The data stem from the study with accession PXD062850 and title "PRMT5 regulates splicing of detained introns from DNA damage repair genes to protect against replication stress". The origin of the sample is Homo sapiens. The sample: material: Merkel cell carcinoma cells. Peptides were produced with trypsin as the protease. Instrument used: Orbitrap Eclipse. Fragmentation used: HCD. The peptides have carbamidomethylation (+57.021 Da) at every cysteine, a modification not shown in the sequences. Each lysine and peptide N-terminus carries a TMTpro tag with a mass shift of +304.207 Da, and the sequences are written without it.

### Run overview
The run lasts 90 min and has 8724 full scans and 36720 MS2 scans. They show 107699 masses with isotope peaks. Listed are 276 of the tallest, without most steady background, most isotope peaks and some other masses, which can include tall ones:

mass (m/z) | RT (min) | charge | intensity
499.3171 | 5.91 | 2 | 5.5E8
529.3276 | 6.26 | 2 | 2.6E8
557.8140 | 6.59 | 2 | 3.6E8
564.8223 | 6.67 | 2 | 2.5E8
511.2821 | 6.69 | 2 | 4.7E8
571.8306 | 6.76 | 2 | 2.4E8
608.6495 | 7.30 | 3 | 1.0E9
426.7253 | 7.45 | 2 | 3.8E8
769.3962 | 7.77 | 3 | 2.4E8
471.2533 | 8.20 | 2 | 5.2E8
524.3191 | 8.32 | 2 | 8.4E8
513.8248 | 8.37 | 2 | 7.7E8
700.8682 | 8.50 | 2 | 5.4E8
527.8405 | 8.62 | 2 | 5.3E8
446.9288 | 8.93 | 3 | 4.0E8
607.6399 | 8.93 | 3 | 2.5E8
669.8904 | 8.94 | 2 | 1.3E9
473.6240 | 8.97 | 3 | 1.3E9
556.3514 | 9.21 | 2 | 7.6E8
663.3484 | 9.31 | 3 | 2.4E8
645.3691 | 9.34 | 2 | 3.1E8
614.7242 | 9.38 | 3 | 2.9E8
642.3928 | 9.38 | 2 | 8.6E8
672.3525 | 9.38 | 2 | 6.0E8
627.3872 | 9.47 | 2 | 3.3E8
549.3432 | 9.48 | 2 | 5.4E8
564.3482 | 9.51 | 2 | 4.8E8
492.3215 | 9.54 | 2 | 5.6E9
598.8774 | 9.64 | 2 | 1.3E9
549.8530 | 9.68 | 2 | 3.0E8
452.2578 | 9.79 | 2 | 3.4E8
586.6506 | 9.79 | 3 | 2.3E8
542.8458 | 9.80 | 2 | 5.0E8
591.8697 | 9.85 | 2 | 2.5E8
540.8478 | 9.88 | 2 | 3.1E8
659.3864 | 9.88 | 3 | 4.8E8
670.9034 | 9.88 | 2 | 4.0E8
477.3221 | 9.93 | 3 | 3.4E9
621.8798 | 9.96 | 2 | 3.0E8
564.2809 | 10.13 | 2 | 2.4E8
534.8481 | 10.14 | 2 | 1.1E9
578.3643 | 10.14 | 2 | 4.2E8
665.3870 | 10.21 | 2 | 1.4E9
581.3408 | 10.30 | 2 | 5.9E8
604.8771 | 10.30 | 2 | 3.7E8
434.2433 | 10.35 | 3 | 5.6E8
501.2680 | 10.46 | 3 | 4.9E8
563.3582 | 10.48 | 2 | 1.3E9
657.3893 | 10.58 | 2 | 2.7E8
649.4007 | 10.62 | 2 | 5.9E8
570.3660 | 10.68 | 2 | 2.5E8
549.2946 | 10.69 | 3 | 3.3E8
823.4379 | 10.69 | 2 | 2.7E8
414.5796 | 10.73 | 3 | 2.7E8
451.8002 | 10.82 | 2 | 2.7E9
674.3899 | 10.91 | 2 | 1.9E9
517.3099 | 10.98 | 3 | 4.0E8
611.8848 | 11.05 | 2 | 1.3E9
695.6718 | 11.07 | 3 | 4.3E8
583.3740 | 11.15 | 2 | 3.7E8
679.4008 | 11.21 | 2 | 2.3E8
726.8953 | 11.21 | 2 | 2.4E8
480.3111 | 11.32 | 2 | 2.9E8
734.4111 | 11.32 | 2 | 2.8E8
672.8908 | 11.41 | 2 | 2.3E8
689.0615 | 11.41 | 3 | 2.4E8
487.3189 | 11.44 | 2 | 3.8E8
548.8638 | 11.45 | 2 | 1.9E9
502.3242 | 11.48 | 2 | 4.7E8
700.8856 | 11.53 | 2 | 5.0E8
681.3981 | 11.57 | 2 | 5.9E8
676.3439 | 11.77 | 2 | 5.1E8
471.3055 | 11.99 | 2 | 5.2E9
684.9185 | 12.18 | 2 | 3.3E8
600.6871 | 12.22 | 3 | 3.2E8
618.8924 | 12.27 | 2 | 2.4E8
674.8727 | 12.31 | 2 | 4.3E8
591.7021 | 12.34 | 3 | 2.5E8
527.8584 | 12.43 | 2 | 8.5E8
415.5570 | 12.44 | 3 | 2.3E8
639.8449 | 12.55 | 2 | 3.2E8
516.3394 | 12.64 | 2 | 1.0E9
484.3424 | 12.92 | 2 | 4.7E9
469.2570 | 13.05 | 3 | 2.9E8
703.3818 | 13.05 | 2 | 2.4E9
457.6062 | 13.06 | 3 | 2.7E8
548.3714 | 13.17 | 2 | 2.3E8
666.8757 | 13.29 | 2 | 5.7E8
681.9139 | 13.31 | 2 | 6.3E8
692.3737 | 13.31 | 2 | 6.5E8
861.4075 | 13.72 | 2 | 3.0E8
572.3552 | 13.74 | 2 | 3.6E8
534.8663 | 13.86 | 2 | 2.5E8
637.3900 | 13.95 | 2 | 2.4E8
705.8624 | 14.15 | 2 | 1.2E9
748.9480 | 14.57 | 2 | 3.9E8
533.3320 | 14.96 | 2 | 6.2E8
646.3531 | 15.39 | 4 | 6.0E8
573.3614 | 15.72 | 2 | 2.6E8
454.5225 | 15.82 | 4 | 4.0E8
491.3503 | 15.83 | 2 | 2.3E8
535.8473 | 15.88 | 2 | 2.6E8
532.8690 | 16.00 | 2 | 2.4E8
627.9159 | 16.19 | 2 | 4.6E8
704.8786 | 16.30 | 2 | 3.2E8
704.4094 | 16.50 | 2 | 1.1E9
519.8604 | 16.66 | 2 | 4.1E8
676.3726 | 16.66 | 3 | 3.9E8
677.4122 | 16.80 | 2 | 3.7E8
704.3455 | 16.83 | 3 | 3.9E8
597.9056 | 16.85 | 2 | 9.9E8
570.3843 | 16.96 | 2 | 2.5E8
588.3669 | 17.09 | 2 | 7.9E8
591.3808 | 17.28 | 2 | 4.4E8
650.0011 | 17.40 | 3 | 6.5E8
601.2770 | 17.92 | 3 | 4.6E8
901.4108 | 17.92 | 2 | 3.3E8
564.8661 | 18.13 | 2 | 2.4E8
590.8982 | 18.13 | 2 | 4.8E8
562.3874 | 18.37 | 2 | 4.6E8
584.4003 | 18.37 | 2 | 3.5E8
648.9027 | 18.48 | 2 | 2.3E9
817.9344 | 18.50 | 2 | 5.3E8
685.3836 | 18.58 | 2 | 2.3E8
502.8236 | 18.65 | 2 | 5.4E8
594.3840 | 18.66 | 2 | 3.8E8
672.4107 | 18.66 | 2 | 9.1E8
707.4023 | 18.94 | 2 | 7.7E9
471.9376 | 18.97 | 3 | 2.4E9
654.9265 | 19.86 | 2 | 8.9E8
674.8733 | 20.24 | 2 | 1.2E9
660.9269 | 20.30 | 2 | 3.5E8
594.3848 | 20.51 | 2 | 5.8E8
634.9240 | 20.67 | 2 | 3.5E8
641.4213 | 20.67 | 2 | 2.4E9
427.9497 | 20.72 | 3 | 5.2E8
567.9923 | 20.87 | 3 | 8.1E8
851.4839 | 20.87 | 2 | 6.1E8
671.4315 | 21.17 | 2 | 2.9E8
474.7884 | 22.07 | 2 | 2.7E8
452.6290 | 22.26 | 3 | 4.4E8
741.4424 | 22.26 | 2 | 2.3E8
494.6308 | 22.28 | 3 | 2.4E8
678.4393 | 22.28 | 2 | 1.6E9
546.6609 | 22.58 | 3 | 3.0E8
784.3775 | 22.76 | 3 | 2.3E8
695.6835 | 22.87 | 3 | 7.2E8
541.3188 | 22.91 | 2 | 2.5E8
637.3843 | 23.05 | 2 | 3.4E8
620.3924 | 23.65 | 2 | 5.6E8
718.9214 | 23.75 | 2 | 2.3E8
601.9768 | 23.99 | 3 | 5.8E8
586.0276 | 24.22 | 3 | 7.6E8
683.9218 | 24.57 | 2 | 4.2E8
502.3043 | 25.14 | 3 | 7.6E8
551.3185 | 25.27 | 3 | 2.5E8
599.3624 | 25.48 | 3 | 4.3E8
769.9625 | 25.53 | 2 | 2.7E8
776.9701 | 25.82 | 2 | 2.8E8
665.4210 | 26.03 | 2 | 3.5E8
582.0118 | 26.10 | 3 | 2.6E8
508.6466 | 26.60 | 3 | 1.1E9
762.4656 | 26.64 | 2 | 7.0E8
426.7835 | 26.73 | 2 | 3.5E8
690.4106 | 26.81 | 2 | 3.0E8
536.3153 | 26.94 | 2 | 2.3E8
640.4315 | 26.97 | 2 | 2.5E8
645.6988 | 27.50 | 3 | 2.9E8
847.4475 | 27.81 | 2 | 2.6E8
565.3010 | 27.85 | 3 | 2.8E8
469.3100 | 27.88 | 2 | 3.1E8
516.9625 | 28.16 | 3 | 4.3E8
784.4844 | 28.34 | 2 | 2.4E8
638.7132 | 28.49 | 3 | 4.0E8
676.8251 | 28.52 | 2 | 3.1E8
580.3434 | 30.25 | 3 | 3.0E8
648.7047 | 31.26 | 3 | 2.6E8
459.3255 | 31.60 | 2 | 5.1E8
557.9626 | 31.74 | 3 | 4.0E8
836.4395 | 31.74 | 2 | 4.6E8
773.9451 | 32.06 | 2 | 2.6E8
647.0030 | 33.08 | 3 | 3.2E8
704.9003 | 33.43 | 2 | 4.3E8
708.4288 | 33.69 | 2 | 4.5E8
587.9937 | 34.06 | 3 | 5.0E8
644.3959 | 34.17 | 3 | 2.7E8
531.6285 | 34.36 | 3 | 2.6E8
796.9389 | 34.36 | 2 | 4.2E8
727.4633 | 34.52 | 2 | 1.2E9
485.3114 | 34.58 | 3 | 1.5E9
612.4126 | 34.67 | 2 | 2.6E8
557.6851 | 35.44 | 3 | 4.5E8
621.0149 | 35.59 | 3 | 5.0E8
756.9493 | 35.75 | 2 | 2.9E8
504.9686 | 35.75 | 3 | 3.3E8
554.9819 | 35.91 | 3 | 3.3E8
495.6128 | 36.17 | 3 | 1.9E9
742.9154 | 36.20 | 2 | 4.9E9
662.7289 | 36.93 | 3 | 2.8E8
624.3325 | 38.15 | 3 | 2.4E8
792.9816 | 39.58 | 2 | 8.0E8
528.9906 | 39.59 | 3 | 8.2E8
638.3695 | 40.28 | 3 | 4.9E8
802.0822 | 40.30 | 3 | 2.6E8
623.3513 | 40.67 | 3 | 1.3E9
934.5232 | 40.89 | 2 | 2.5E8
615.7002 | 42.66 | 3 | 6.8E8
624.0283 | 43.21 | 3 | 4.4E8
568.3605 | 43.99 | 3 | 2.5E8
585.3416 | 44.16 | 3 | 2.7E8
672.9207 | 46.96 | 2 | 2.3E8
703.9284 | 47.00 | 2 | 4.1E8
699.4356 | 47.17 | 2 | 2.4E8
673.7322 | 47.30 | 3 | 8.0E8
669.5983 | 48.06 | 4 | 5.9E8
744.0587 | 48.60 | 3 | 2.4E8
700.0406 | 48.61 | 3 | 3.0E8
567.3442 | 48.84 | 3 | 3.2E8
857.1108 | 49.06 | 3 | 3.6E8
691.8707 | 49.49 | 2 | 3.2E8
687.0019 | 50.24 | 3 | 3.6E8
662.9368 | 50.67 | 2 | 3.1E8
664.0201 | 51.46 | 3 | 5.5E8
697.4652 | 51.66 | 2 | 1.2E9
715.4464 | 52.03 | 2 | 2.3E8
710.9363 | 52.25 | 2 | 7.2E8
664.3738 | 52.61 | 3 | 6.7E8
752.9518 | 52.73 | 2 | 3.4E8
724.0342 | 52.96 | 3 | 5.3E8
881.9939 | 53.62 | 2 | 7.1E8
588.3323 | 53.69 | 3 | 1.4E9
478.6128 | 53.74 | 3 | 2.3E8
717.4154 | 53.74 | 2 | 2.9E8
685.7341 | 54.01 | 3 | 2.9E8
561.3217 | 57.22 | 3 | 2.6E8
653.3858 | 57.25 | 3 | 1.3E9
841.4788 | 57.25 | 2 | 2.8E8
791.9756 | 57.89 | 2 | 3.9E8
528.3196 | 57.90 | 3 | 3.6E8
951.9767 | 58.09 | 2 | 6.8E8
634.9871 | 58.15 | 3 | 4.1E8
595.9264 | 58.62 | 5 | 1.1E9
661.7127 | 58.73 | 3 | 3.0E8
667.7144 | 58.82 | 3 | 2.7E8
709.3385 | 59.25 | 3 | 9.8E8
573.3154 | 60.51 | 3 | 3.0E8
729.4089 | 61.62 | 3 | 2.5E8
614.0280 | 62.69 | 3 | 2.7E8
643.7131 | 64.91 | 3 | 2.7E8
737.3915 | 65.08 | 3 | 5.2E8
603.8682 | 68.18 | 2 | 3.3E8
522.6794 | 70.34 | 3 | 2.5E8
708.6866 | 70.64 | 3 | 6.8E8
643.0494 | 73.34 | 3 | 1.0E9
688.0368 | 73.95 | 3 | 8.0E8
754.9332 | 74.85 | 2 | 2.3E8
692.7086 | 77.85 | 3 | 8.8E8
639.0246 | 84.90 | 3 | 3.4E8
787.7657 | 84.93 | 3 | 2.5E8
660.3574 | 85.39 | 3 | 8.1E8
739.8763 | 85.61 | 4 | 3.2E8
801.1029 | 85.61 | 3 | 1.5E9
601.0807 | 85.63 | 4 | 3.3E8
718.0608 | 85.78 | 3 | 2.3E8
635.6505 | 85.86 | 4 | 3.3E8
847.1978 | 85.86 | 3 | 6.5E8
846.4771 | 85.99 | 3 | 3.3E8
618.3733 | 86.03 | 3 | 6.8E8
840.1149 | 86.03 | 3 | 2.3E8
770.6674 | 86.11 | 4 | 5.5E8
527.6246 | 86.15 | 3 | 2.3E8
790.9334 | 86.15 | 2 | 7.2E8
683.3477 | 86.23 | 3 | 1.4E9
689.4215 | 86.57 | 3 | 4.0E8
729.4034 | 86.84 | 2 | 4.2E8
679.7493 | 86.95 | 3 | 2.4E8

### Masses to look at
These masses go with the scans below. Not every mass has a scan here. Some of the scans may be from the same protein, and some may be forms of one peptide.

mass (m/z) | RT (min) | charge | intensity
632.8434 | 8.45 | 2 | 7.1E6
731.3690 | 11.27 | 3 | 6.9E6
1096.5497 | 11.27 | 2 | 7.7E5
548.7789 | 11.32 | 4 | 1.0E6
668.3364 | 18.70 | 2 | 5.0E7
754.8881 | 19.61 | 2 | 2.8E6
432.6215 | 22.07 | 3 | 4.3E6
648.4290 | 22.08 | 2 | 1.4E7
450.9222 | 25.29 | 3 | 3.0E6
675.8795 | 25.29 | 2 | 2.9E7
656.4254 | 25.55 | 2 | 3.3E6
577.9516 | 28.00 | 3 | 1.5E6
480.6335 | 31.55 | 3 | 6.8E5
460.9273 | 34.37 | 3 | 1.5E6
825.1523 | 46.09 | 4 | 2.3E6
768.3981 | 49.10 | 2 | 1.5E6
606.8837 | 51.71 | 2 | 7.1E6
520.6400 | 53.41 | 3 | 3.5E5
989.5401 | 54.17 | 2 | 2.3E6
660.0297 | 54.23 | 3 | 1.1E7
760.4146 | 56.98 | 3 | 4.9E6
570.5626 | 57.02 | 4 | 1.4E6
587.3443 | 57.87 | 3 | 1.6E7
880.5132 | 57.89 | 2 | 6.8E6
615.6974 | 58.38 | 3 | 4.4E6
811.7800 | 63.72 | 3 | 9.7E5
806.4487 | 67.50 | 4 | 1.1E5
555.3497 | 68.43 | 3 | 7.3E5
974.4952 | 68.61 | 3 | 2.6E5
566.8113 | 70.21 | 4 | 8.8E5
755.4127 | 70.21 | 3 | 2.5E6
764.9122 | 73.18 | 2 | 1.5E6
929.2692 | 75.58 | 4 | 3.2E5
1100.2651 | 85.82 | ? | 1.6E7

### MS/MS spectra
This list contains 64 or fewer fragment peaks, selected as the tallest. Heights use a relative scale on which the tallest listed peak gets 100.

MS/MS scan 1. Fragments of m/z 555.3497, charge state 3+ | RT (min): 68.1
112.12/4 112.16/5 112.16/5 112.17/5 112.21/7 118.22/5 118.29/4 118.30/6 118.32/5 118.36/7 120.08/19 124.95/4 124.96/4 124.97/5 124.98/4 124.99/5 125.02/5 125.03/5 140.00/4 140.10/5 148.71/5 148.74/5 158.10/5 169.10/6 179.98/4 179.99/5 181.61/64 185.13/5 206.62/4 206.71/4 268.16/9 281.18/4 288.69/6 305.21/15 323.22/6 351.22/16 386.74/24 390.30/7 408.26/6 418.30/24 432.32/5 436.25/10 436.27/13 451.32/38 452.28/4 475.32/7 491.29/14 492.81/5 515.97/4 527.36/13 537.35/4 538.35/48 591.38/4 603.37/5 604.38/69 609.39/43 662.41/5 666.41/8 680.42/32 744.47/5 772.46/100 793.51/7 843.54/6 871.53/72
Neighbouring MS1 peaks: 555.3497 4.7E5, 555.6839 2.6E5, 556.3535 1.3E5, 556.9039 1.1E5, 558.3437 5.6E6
Peaks accounted for: b4 = 772.46; b5 = 871.53; b2 = 604.38; y2 = 538.35; y3 = 609.39; y1 = 451.32; y4 = 680.42; tag ion = 305.21; b1 = 491.29; internal PAV = 268.16; y5 = 793.51; a5 = 843.54; internal PA = 169.10; internal IA = 185.13; a4 = 744.47; y4-H2O = 662.41; internal PAVIA = 452.28; y3-H2O = 591.38
Best match: WLPAVIAASK
ID confidence: 99%

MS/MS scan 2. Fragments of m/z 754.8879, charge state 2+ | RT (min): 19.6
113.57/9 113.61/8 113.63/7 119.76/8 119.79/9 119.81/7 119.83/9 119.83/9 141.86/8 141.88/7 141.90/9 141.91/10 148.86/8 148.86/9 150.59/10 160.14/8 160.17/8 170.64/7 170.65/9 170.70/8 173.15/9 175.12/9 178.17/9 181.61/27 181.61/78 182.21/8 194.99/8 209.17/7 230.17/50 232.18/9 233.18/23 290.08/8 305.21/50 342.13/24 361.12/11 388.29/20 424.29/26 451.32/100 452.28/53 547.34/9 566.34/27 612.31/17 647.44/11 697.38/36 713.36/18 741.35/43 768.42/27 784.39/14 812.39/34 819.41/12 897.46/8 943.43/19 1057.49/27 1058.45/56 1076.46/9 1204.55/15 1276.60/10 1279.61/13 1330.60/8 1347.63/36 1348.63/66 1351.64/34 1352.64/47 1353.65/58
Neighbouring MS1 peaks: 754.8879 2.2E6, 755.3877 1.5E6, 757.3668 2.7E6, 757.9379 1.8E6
Peaks accounted for: y1 = 451.32; b6 = 1058.45; b1 = 452.28; tag ion = 305.21; b3 = 741.35; y3 = 697.38; b4 = 812.39; y4 = 768.42; y6 = 1057.49; y2 = 566.34; a1 = 424.29; b5 = 943.43; a3 = 713.36; b2 = 612.31; a4 = 784.39; internal CEA = 361.12; y5 = 897.46
Best match: FCEAMDK
ID confidence: 99%

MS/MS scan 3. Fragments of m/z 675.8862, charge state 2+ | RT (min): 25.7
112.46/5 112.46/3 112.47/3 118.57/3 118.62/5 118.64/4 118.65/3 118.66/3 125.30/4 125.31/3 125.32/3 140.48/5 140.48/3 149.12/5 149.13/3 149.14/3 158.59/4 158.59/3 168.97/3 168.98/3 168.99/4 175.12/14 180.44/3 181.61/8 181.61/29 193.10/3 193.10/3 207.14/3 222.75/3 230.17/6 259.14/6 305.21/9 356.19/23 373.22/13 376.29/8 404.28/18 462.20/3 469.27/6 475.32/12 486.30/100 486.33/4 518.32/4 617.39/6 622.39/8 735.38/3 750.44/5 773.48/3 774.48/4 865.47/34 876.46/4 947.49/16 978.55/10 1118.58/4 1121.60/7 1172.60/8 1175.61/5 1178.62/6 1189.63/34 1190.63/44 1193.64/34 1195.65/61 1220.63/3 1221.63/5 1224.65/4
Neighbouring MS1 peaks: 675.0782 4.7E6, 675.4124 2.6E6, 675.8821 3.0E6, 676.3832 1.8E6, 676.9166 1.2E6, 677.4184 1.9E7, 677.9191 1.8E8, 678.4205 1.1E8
Peaks accounted for: y4 = 486.30; b5 = 865.47; y3-NH3 = 356.19; b1 = 404.28; y8 = 947.49; y1 = 175.12; y3 = 373.22; b2 = 475.32; b6 = 978.55; tag ion = 305.21; b3 = 622.39; a1 = 376.29; y4-NH3 = 469.27; y2-NH3 = 259.14; b4 = 750.44; y7 = 876.46; internal AFQD = 462.20
Best match: VAFQDLPTR
ID confidence: 99%

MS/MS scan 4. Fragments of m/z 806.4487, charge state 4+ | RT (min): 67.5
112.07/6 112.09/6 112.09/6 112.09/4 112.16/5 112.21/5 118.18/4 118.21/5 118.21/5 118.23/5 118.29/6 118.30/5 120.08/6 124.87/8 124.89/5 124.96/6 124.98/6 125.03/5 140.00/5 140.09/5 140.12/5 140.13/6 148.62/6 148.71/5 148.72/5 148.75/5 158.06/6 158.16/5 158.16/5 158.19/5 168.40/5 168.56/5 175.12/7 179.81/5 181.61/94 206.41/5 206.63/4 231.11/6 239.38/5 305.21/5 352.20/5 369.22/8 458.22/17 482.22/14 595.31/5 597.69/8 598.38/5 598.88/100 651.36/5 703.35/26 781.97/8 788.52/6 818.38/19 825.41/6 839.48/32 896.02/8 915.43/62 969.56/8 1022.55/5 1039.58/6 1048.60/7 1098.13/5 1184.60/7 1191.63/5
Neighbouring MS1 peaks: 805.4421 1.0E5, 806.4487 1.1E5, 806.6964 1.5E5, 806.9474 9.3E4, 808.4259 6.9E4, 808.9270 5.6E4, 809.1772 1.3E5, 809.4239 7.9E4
Peaks accounted for: b6++ = 598.88; y8 = 915.43; b11++ = 839.48; y6 = 703.35; y7 = 818.38; y8++ = 458.22; internal PPTAD = 482.22; b12++ = 896.02; y3 = 369.22; b13++ = 969.56; b10++ = 781.97; y11 = 1184.60; y1 = 175.12; b15++ = 1048.60; b15-H2O++ = 1039.58; immonium F = 120.08; immonium R-NH3 = 112.09; y3-NH3 = 352.20; b4 = 651.36; b16++ = 1098.13; tag ion = 305.21; internal PPTADL = 595.31
Best match: ASTSLKPPTADLFTGVLPN[+0.9840]GYNPPR
ID confidence: 90%

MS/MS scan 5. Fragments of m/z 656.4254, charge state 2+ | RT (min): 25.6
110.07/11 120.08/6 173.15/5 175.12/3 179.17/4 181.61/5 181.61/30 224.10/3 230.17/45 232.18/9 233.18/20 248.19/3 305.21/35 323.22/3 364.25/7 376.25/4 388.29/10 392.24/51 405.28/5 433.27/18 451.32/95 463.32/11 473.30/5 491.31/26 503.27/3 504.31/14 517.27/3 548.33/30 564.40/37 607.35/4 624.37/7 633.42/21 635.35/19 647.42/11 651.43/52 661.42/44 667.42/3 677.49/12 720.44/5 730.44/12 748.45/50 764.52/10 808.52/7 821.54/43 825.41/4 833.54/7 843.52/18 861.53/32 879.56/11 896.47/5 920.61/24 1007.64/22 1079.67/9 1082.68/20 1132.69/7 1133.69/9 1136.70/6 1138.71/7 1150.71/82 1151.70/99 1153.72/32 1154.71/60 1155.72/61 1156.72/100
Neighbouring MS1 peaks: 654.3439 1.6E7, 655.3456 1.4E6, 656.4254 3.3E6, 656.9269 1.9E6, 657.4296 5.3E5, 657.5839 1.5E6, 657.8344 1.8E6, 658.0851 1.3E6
Peaks accounted for: y1 = 451.32; y3 = 651.43; b1 = 392.24; b5 = 748.45; b4 = 661.42; y5 = 821.54; y2 = 564.40; tag ion = 305.21; b6 = 861.53; b3 = 548.33; b2 = 491.31; y6 = 920.61; y3-H2O = 633.42; b6-H2O = 843.52; b5-H2O = 730.44; p-H2O++ = 647.42; a2 = 463.32; y4 = 764.52; a6 = 833.54; a1 = 364.25; b2-H2O = 473.30
Best match: SVGLSIK
ID confidence: 99%

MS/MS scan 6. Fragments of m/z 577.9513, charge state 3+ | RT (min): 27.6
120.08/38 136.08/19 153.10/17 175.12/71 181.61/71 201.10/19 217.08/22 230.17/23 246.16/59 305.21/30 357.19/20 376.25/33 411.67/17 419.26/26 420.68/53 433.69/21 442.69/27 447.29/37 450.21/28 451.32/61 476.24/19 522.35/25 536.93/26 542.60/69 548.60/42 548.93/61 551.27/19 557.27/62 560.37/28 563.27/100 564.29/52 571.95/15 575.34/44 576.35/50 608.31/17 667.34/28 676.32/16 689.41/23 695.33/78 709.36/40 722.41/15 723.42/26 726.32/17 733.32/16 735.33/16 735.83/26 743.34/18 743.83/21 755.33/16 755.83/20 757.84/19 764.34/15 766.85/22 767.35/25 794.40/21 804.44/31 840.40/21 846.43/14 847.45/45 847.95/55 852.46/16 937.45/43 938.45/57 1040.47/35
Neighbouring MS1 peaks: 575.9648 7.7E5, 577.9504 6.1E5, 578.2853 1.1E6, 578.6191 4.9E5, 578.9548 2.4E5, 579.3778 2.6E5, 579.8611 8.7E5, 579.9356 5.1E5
Peaks accounted for: b4 = 695.33; y1 = 175.12; y8 isotope = 938.45; b3 = 564.29; y8 = 937.45; y6 = 709.36; immonium F = 120.08; tag ion = 305.21; a4 = 667.34; b5 = 794.40; y7 = 840.40; y5 = 608.31; p-NH3+++ = 571.95
Best match: DSGMVPMTGFTQR as its M+1 isotope
ID confidence: 90%

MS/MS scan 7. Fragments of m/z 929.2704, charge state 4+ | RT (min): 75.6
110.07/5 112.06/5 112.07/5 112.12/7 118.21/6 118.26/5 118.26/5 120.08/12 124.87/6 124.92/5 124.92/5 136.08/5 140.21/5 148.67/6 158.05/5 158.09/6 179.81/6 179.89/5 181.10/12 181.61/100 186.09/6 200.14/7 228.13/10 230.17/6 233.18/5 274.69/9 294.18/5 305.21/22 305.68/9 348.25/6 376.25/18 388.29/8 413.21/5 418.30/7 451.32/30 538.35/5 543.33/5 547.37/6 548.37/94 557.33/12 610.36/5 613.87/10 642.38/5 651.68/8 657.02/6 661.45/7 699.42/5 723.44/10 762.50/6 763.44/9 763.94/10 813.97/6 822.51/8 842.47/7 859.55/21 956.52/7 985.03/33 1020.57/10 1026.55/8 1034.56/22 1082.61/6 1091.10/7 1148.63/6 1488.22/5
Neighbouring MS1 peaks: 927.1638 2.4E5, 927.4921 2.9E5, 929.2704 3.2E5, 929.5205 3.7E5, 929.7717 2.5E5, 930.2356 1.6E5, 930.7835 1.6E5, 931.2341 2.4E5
Peaks accounted for: y2 = 548.37; b18++ = 985.03; y1 = 451.32; b19++ = 1034.56; tag ion = 305.21; y5 = 859.55; b1 = 376.25; b8++ = 557.33; immonium F = 120.08; b4 = 723.44; internal IN = 228.13; b9++ = 613.87; b12++ isotope = 763.94; b12++ = 763.44; b3++ = 305.68; y2++ = 274.69; b5 = 822.51; b14++ = 842.47; b17++ = 956.52; y3 = 661.45; internal IN-CO = 200.14; b20++ = 1091.10; y4 = 762.50; internal NA = 186.09; a1 = 348.25; b18+++ = 657.02; b13++ = 813.97; internal NA-CO = 158.09; internal NLNA = 413.21; b3 = 610.36; immonium H = 110.07; b10++ = 642.38
Best match: APHLVGPHLGLETGNGGGVINLNAFDPTLPK
ID confidence: 99%

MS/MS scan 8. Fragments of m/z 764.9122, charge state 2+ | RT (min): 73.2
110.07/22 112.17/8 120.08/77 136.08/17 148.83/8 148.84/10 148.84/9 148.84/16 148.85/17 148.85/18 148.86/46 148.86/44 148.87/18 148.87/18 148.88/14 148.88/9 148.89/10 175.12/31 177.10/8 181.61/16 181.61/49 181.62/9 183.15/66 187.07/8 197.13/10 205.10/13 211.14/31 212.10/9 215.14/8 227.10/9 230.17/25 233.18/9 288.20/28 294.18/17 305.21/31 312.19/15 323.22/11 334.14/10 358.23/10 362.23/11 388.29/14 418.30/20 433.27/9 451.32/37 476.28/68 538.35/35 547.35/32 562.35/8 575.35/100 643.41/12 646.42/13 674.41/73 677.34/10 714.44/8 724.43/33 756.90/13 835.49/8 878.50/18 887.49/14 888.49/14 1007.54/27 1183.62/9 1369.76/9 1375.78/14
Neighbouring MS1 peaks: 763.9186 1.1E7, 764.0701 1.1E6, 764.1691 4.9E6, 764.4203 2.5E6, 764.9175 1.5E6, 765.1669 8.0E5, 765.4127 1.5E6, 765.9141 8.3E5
Peaks accounted for: nothing assigned
Best match: no peptide assigned

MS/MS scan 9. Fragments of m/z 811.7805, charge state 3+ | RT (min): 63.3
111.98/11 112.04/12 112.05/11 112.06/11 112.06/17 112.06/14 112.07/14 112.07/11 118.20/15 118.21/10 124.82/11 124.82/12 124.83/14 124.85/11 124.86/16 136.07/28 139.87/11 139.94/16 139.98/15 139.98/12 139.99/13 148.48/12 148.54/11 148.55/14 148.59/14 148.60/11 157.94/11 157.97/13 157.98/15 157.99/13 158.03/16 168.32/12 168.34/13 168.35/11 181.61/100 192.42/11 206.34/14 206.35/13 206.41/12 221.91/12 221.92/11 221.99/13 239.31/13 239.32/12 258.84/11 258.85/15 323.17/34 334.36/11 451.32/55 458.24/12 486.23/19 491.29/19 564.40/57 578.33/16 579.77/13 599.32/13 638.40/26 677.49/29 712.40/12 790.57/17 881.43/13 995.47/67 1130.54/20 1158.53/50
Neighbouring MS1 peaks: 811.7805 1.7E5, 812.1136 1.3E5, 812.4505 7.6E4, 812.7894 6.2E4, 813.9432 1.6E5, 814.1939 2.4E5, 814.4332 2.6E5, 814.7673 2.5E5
Peaks accounted for: b6 = 995.47; y2 = 564.40; y1 = 451.32; b7 = 1158.53; internal PPQ = 323.17; y3 = 677.49; immonium Y = 136.07; y8++ = 638.40; a7 = 1130.54; b1 = 491.29; internal YPPQ = 486.23; y4 = 790.57; b2 = 578.33; internal PPQYL = 599.32; b5 = 881.43; internal PPQYLI = 712.40
Best match: WSSESNYPPQYLILK
ID confidence: 99%

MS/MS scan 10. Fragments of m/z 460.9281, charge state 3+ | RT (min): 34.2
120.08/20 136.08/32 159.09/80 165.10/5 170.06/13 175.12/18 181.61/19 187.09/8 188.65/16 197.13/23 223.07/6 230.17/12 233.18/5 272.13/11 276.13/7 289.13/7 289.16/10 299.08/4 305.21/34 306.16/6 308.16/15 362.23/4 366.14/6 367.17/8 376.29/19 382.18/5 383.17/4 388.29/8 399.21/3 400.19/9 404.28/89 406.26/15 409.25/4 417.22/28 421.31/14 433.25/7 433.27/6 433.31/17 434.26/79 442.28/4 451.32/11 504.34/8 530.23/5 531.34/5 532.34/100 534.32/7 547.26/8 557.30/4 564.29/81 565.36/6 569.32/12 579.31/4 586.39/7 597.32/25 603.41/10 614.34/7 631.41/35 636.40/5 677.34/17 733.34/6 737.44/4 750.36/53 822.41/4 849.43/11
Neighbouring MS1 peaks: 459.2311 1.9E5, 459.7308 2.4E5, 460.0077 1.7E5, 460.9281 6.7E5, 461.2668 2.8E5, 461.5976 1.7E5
Peaks accounted for: b2 = 532.34; b1 = 404.28; y4 = 564.29; immonium W = 159.09; y5 = 750.36; b3 = 631.41; tag ion = 305.21; y3 = 417.22; immonium F = 120.08; a1 = 376.29; y1 = 175.12; y6 = 849.43; y2-NH3 = 272.13; a3 = 603.41; y2 = 289.16; y3-NH3 = 400.19; y5-NH3++ = 367.17; a2 = 504.34; y4-NH3 = 547.26; internal FQ = 276.13; y5-NH3 = 733.34; y3-H2O = 399.21
Best match: VQVWFQNR
ID confidence: 99%

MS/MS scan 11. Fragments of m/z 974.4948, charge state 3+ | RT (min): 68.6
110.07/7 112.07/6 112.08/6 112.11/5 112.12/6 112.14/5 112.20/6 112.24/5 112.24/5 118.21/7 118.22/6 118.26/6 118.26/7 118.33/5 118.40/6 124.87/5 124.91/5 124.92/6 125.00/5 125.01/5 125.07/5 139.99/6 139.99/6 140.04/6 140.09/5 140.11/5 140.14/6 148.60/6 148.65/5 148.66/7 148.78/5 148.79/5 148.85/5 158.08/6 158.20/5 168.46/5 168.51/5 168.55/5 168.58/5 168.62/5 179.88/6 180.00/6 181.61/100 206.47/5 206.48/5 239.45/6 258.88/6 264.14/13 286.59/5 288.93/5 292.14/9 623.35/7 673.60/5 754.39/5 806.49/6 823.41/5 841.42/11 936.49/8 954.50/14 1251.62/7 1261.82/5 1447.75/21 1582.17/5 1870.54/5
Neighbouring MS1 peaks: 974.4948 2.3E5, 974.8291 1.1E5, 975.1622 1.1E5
Peaks accounted for: y13 = 1447.75; b6 = 954.50; b5 = 841.42; b6-H2O = 936.49; y11 = 1251.62; immonium H = 110.07; b3 = 623.35; b4 = 754.39; b5-H2O = 823.41
Best match: GFNMSIPMPGHPVNFSSVTLEQAR as its M+1 isotope
ID confidence: 90%

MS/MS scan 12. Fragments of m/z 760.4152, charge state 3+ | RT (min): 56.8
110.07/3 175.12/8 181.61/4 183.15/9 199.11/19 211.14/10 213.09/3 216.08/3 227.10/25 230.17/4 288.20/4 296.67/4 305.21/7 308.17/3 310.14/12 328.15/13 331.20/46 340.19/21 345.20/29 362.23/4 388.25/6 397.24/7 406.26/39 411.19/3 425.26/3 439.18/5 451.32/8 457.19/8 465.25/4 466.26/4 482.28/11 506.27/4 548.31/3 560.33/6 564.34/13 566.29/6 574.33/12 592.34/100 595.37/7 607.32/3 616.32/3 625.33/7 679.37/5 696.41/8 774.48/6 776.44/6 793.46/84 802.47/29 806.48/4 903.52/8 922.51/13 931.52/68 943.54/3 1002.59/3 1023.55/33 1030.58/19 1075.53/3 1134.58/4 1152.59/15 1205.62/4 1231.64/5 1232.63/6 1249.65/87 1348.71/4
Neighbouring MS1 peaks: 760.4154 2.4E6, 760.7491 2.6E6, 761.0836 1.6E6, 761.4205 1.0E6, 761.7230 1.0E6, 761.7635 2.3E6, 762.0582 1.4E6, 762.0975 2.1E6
Peaks accounted for: b2 = 592.34; y11 = 1249.65; y7 = 793.46; b5 = 931.52; b1 = 406.26; y9 = 1023.55; b4 = 802.47; internal PE = 227.10; internal PLE = 340.19; b6 = 1030.58; internal PT = 199.11; y10 = 1152.59; a2 = 564.34; internal PET = 328.15; y8 = 922.51; internal PET-H2O = 310.14; b2-H2O = 574.33; y4 = 482.28; internal PL = 211.14; internal PL-CO = 183.15; a5 = 903.52; y1 = 175.12; internal PETE = 457.19; y6 = 696.41; y7++ = 397.24; tag ion = 305.21; y11++ = 625.33; y5 = 595.37; a4 = 774.48; y7-NH3 = 776.44; y11-NH3 = 1232.63; y11-H2O = 1231.64; y10-H2O = 1134.58; y2 = 288.20; y12 = 1348.71; y4-NH3 = 465.25; internal PTLGH = 506.27; internal LGH = 308.17; y11-H2O++ = 616.32; a6 = 1002.59; immonium H = 110.07; y3 = 425.26
Best match: TWPLEVPETEPTLGHLR
ID confidence: 99%

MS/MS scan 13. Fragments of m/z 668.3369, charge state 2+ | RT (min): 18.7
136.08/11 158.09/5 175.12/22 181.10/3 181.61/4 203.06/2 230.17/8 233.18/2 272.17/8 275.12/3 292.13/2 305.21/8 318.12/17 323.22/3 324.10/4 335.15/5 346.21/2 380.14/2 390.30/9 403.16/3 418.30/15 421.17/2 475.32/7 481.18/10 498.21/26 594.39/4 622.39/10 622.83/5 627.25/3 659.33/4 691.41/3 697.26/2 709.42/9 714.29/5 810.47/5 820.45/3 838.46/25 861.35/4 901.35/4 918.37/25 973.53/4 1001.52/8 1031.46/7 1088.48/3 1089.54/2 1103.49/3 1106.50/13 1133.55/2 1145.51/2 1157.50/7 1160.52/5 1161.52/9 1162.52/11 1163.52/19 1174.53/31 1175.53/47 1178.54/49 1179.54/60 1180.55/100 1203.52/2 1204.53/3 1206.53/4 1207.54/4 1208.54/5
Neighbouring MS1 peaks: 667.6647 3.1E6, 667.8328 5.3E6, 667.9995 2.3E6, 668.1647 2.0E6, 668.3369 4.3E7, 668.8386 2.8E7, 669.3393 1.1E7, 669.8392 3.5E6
Peaks accounted for: y3 = 498.21; y7 = 918.37; b5 = 838.46; y1 = 175.12; y2-NH3 = 318.12; b1 = 418.30; immonium Y = 136.08; b3 = 622.39; y3-NH3 = 481.18; a1 = 390.30; b4 = 709.42; tag ion = 305.21; b6 = 1001.52; b2 = 475.32; y5 = 714.29; a5 = 810.47; y2 = 335.15; y1-NH3 = 158.09; y6 = 861.35; y7-NH3 = 901.35; a3 = 594.39; a6 = 973.53; p-H2O++ = 659.33; b4-H2O = 691.41; y4 = 627.25; b5-H2O = 820.45; y5-NH3 = 697.26; internal GFS = 292.13; internal GFSE = 421.17; internal SEY = 380.14
Best match: LGFSEYCR
ID confidence: 99%

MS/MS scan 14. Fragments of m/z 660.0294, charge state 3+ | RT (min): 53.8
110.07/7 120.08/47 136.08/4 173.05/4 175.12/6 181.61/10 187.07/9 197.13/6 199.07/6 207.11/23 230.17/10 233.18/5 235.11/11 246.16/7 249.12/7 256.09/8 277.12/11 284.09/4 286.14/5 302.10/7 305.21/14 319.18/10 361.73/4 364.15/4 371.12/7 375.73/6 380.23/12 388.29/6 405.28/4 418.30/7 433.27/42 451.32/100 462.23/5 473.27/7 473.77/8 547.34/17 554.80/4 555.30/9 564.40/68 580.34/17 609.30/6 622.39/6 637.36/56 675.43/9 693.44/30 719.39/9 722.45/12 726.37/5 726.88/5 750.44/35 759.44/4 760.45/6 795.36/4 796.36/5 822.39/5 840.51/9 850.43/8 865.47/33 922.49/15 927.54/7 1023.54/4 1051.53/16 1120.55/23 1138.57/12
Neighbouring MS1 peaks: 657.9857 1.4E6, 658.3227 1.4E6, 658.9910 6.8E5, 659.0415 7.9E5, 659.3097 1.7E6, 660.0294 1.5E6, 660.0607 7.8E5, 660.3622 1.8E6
Peaks accounted for: y1 = 451.32; y2 = 564.40; b3 = 637.36; immonium F = 120.08; b1 = 433.27; b4 = 750.44; b5 = 865.47; y3 = 693.44; b8-H2O = 1120.55; internal SF-CO = 207.11; b2 = 580.34; b7 = 1051.53; b6 = 922.49; tag ion = 305.21; b8 = 1138.57; a4 = 722.45; internal FE = 277.12; internal SF = 235.11; internal GE = 187.07; y3-H2O = 675.43; y4 = 840.51; internal FE-CO = 249.12; y5 = 927.54; internal DGE = 302.10; internal GID = 286.14; internal ESF = 364.15; a7 = 1023.54; internal DG = 173.05; a1 = 405.28; internal DGE-H2O = 284.09
Best match: QFGIDGESFELK
ID confidence: 99%

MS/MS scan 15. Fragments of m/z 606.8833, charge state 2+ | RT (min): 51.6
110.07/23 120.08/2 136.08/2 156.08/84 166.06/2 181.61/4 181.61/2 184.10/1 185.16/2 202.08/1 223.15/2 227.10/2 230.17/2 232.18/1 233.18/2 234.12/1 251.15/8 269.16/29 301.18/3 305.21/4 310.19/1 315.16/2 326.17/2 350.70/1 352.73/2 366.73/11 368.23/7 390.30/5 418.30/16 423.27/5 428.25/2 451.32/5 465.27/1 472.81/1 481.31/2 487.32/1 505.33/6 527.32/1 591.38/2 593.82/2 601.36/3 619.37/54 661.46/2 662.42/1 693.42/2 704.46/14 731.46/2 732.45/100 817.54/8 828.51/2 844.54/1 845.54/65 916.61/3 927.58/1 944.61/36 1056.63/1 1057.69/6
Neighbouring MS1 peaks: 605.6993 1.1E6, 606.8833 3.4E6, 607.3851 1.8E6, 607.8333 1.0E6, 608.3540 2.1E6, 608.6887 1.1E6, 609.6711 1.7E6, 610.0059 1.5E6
Peaks accounted for: b4 = 732.45; y1 = 156.08; b5 = 845.54; b3 = 619.37; b6 = 944.61; y2 = 269.16; immonium H = 110.07; b1 = 418.30; a4 = 704.46; y2-H2O = 251.15; a5 = 817.54; y3 = 368.23; b2 = 505.33; b7 = 1057.69; a1 = 390.30; tag ion = 305.21; a6 = 916.61; b3-H2O = 601.36; internal SNL = 315.16; a3 = 591.38; b5-NH3 = 828.51; y4 = 481.31; internal SNLI = 428.25; b6-NH3 = 927.58; b2-H2O = 487.32; internal SN = 202.08
Best match: ISNLIVLH
ID confidence: 95%
Not ruled out: ISNLLVLH (5%)
I/L variants: identical fragment masses.

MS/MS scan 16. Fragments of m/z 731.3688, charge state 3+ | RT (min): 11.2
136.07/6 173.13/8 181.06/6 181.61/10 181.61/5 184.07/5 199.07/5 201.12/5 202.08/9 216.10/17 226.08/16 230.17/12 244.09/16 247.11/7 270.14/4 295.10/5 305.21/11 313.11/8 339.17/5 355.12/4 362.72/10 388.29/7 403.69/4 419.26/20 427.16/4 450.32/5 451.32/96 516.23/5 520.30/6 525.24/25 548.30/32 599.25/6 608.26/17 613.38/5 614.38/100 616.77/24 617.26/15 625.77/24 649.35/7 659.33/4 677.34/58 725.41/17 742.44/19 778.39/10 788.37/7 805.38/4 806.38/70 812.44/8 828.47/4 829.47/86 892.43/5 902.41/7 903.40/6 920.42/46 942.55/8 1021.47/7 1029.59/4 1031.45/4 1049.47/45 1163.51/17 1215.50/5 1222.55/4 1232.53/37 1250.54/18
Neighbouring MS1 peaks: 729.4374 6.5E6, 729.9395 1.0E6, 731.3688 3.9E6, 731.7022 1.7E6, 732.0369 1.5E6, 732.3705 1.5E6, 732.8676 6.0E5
Peaks accounted for: y2 = 614.38; y1 = 451.32; y4 = 829.47; b4 = 806.38; b3 = 677.34; b5 = 920.42; b6 = 1049.47; b8-H2O = 1232.53; b2 = 548.30; b1 = 419.26; y3 = 742.44; b8 = 1250.54; b7 = 1163.51; internal SQ = 216.10; y3-NH3 = 725.41; internal EN-H2O = 226.08; internal EN = 244.09; tag ion = 305.21; a4 = 778.39; internal NS = 202.08; y5 = 942.55; y4-NH3 = 812.44; internal SI-CO = 173.13; b4-H2O = 788.37; a3 = 649.35; b5-H2O = 902.41; a6 = 1021.47; immonium Y = 136.07; a2 = 520.30; b5-NH3 = 903.40; a5 = 892.43; internal SI = 201.12; internal NS-H2O = 184.07; a8 = 1222.55; b3-H2O = 659.33; y6 = 1029.59; b6-H2O = 1031.45
Best match: NEEENENSISQYK
ID confidence: 99%

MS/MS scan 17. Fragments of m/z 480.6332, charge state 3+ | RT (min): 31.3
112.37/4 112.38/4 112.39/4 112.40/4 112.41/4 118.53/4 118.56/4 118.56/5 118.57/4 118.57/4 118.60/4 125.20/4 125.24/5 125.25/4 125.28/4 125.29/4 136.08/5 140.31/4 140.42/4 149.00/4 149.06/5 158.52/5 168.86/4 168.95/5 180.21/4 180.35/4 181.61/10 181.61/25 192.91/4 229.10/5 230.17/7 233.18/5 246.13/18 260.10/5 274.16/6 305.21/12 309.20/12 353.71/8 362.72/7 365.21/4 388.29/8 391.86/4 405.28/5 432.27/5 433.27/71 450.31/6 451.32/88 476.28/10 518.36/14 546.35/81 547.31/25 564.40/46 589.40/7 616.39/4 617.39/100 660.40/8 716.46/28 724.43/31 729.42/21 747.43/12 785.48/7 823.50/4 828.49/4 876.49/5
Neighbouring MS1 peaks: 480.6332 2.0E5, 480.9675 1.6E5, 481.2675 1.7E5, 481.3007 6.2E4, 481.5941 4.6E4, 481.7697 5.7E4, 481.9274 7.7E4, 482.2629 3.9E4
Peaks accounted for: b3 = 617.39; y1 = 451.32; b2 = 546.35; b1 = 433.27; y2 = 564.40; y3 = 724.43; b4 = 716.46; a2 = 518.36; tag ion = 305.21; a3 = 589.40; y3++ = 362.72; a1 = 405.28; internal VC = 260.10; b5 = 876.49; y4 = 823.50
Best match: QLAVCLK
ID confidence: 99%

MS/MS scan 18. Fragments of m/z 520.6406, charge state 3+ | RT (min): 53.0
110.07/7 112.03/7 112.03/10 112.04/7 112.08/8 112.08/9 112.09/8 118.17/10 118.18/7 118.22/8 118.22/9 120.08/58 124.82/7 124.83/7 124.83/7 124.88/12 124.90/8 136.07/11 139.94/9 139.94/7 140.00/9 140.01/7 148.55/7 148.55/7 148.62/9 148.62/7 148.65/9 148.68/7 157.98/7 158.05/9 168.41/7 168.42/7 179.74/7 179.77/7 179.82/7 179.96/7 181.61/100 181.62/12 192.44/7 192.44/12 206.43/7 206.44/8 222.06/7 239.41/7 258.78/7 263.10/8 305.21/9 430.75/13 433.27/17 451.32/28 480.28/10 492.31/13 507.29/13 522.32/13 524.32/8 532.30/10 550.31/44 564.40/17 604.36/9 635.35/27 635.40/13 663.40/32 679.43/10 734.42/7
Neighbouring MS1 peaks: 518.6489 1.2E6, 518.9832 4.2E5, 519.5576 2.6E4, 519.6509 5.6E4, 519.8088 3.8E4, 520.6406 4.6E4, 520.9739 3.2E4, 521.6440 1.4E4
Peaks accounted for: immonium F = 120.08; y1 = 451.32; b3 = 635.35; y2 = 564.40; b2 = 507.29; y3 = 679.43; tag ion = 305.21; b4 = 734.42
Best match: MAQVFDLK
ID confidence: 98%

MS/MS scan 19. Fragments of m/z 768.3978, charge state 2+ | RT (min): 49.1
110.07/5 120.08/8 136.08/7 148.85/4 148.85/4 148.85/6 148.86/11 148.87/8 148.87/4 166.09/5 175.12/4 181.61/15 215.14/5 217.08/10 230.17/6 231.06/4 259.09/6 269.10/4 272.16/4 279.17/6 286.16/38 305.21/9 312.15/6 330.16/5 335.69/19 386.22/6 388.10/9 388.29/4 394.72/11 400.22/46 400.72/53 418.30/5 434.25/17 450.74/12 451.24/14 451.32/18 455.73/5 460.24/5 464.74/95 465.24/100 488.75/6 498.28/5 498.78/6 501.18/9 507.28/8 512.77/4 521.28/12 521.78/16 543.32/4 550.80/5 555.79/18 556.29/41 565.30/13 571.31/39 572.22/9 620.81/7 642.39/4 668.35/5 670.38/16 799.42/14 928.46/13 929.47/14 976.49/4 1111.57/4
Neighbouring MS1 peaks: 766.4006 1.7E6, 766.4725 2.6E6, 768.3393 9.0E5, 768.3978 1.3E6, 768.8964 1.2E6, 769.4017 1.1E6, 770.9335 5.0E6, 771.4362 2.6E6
Peaks accounted for: b5++ isotope = 465.24; b5++ = 464.74; b2 = 571.31; b7-H2O++ = 555.79; b1 = 434.25; b3 = 670.38; b5 isotope = 929.47; b4 = 799.42; b5 = 928.46; b6++ = 521.28; tag ion = 305.21; immonium F = 120.08; y2 = 279.17; internal EIS-H2O = 312.15; internal EIS = 330.16; immonium H = 110.07; b5-H2O++ = 455.73; y1 = 166.09; a3 = 642.39; a2 = 543.32
Best match: EHVEEISELF
ID confidence: 99%

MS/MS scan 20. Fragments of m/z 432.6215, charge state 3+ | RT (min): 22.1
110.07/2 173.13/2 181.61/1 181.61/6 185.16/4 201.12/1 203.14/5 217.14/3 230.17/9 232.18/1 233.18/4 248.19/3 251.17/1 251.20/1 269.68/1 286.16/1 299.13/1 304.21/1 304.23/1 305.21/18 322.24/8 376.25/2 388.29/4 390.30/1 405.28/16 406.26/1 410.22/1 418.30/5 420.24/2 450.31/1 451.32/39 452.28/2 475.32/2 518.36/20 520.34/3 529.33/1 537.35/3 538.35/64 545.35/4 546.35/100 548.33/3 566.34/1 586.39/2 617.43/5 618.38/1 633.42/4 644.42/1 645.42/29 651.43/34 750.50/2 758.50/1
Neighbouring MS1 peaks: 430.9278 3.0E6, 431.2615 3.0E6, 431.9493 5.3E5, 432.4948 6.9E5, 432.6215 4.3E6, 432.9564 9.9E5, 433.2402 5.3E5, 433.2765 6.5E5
Peaks accounted for: b3 = 546.35; y2 = 538.35; y1 = 451.32; y3 = 651.43; b4 = 645.42; a3 = 518.36; tag ion = 305.21; a2 = 405.28; a4 = 617.43; y3-H2O = 633.42; y2-H2O = 520.34; internal LS-CO = 173.13; y4 = 750.50; b5 = 758.50; y2++ = 269.68; internal LS = 201.12
Best match: GAIVLSK
ID confidence: 85%
Not ruled out: something else (15%)

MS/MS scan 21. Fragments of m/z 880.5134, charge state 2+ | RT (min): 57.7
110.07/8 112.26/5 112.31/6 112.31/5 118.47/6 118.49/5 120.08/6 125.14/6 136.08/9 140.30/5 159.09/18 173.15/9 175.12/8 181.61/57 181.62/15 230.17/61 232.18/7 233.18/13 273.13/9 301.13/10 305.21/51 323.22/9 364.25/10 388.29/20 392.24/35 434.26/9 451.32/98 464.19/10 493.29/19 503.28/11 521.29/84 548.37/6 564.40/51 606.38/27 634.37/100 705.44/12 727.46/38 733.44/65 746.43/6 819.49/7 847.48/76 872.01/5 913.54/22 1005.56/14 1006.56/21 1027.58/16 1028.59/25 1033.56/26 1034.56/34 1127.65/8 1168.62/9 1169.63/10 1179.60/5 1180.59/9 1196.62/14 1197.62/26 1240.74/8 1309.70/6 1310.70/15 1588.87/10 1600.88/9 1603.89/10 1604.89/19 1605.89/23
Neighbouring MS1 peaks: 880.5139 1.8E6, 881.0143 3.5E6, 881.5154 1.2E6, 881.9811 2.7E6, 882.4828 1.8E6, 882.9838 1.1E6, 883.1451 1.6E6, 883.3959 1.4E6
Peaks accounted for: b3 = 634.37; y1 = 451.32; b2 = 521.29; b5 = 847.48; b4 = 733.44; y2 = 564.40; tag ion = 305.21; y3 = 727.46; b1 = 392.24; a3 = 606.38; b6 = 1033.56; y4 = 913.54; a2 = 493.29; immonium W = 159.09; y5 = 1027.58; b7 = 1196.62; a6 = 1005.56; a4 = 705.44; b2-H2O = 503.28; internal NW = 301.13; internal NWY = 464.19; a1 = 364.25; a7 isotope = 1169.63; immonium Y = 136.08; a7 = 1168.62; internal NW-CO = 273.13; a5 = 819.49; b8 = 1309.70; b7-NH3 = 1179.60
Best match: SELVNWYLK
ID confidence: 99%

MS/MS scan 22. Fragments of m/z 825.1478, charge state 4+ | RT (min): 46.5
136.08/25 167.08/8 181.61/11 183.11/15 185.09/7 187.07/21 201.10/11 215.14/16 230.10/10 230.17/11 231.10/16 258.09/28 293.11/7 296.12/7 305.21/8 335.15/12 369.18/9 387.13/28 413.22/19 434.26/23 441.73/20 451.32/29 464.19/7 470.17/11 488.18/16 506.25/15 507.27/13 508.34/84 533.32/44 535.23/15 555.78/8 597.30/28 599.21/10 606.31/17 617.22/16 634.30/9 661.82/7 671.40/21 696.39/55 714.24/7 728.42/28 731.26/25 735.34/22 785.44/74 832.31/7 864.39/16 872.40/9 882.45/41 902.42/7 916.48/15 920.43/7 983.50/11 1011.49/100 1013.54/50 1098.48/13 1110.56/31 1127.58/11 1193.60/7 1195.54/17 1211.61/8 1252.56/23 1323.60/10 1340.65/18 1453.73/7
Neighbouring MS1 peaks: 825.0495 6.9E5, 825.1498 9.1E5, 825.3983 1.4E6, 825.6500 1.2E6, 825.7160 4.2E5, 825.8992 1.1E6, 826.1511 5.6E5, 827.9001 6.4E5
Peaks accounted for: b6 = 1011.49; y2 = 508.34; y5 = 785.44; b3 = 696.39; y7 = 1013.54; b2 = 533.32; b5 = 882.45; b7 = 1110.56; y1 = 451.32; internal PCE = 387.13; internal PC = 258.09; y4 = 728.42; immonium Y = 136.08; internal PCETEN = 731.26; b1 = 434.26; y11-NH3++ = 735.34; y3 = 671.40; internal EG = 187.07; b9 = 1340.65; internal TPCE = 488.18; internal LT = 215.14; internal PCETE = 617.22; internal TE = 231.10; y6 = 916.48; y7++ = 507.27; a6 = 983.50; y8 = 1127.58; internal PC-CO = 230.10; y13++ = 872.40; y8-NH3++ = 555.78; b8 = 1211.61; tag ion = 305.21; b10 = 1453.73; internal YE = 293.11; b8-H2O = 1193.60
Best match: EVYEGEVTELTPCETENPMGGYGK
ID confidence: 99%

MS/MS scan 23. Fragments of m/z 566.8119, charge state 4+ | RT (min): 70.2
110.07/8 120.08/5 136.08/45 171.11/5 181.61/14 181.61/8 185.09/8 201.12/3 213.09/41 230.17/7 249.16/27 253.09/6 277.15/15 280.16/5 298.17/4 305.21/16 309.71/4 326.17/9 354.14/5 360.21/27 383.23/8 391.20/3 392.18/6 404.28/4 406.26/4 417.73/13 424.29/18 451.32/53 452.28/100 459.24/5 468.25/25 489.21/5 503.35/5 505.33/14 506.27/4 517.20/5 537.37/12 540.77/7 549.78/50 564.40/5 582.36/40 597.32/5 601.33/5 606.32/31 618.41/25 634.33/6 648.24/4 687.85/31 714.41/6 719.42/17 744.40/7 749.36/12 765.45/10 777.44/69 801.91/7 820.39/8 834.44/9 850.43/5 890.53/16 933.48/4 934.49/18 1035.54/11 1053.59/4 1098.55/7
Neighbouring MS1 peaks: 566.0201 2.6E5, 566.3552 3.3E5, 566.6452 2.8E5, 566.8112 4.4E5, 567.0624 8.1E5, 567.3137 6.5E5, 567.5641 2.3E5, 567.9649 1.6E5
Peaks accounted for: b1 = 452.28; b4 = 777.44; y1 = 451.32; y6++ = 549.78; immonium Y = 136.08; internal PD = 213.09; y2 = 582.36; y7++ = 606.32; y8++ = 687.85; y3++ = 360.21; internal IY-CO = 249.16; y5++ = 468.25; a1 = 424.29; y3 = 719.42; b5 = 890.53; tag ion = 305.21; internal IY = 277.15; y4++ = 417.73; a2 = 537.37; y4 = 834.44; internal IPD = 326.17; internal PD-CO = 185.09; immonium H = 110.07; y6 = 1098.55; y9++ = 744.40; y10++ = 801.91; y6-H2O++ = 540.77; internal DH = 253.09; internal DIY = 392.18; internal YTDH = 517.20; internal TDH = 354.14; y11++ = 850.43; y7-H2O++ = 597.32; immonium F = 120.08; y5-H2O++ = 459.24; b6 = 1053.59
Best match: FIPDIYIYTDHMK
ID confidence: 99%

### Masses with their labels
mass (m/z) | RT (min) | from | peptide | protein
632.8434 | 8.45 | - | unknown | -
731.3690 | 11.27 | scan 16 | NEEENENSISQYK | MRPS35
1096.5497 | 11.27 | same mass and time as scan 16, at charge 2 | NEEENENSISQYK | MRPS35
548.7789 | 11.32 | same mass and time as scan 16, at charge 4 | NEEENENSISQYK | MRPS35
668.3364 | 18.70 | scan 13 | LGFSEYCR | MCM6
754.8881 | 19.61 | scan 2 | FCEAMDK | PIKFYVE
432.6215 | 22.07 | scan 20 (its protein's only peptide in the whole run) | GAIVLSK | MYOC (rests on one peptide)
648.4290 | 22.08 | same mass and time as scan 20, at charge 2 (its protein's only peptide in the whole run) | GAIVLSK | MYOC (rests on one peptide)
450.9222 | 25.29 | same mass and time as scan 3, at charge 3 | VAFQDLPTR | MCM6
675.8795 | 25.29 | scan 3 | VAFQDLPTR | MCM6
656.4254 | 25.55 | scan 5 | SVGLSIK | C1GALT1C1
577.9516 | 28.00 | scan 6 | DSGMVPMTGFTQR as its M+1 isotope | MKLN1
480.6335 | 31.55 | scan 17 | QLAVCLK | C1GALT1C1
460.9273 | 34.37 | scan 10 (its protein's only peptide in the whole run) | VQVWFQNR | SHOX (or a close relative) (rests on one peptide)
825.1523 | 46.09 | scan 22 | EVYEGEVTELTPCETENPMGGYGK | RUVBL1
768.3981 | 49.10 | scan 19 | EHVEEISELF | RUVBL1
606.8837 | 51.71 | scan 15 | ISNLIVLH | MCM6 (or a close relative)
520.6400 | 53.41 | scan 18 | MAQVFDLK | PIKFYVE
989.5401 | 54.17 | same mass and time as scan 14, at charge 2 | QFGIDGESFELK | RCL1
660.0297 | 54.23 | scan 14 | QFGIDGESFELK | RCL1
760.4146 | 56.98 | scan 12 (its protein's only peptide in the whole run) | TWPLEVPETEPTLGHLR | FBXO7 (rests on one peptide)
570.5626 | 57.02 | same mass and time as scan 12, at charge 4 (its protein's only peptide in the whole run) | TWPLEVPETEPTLGHLR | FBXO7 (rests on one peptide)
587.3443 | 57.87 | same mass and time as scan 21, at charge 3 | SELVNWYLK | MCM6
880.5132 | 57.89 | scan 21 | SELVNWYLK | MCM6
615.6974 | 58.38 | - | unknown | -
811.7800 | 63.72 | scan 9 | WSSESNYPPQYLILK | MKLN1
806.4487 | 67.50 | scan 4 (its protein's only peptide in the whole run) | ASTSLKPPTADLFTGVLPN[+0.9840]GYNPPR | MAN2B1 (rests on one peptide)
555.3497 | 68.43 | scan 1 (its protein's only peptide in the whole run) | WLPAVIAASK | ATG7 (rests on one peptide)
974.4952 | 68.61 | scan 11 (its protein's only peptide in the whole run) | GFNMSIPMPGHPVNFSSVTLEQAR as its M+1 isotope | ATG7 (rests on one peptide)
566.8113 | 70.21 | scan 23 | FIPDIYIYTDHMK | RCL1
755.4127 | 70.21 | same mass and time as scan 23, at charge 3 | FIPDIYIYTDHMK | RCL1
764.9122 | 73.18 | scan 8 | unknown | -
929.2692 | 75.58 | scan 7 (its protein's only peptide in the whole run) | APHLVGPHLGLETGNGGGVINLNAFDPTLPK | FAHD2B (or a close relative) (rests on one peptide)
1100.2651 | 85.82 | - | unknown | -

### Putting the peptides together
- Scans 1 and 11: 2 peptides of Ubiquitin-like modifier-activating enzyme ATG7 (ATG7, O95352). These scans cover residues 432-455 and 482-491 of its 703 residues.
- Scans 2 and 18: 2 peptides of 1-phosphatidylinositol 3-phosphate 5-kinase (PIKFYVE, Q9Y2I7). These scans cover residues 1946-1953 and 2076-2082 of its 2098 residues.
- Scans 3, 13, 15 and 21: 4 peptides of DNA replication licensing factor MCM6 (MCM6, Q14566). These scans cover residues 112-120, 715-730 and 746-754 of its 821 residues. 1 of the peptides could also come from a close relative.
- Scans 5 and 17: 2 peptides of C1GALT1-specific chaperone 1 (C1GALT1C1, Q96EU7). These scans cover residues 222-228 and 250-256 of its 318 residues.
- Scans 6 and 9: 2 peptides of Muskelin (MKLN1, Q9UL63). These scans cover residues 47-61 and 505-517 of its 735 residues.
- Scans 14 and 23: 2 peptides of RNA 3'-terminal phosphate cyclase-like protein (RCL1, Q9Y2P8). These scans cover residues 142-153 and 219-231 of its 373 residues.
- Scans 19 and 22: 2 peptides of RuvB-like 1 (RUVBL1, Q9Y265). These scans cover residues 129-152 and 428-437 of its 456 residues.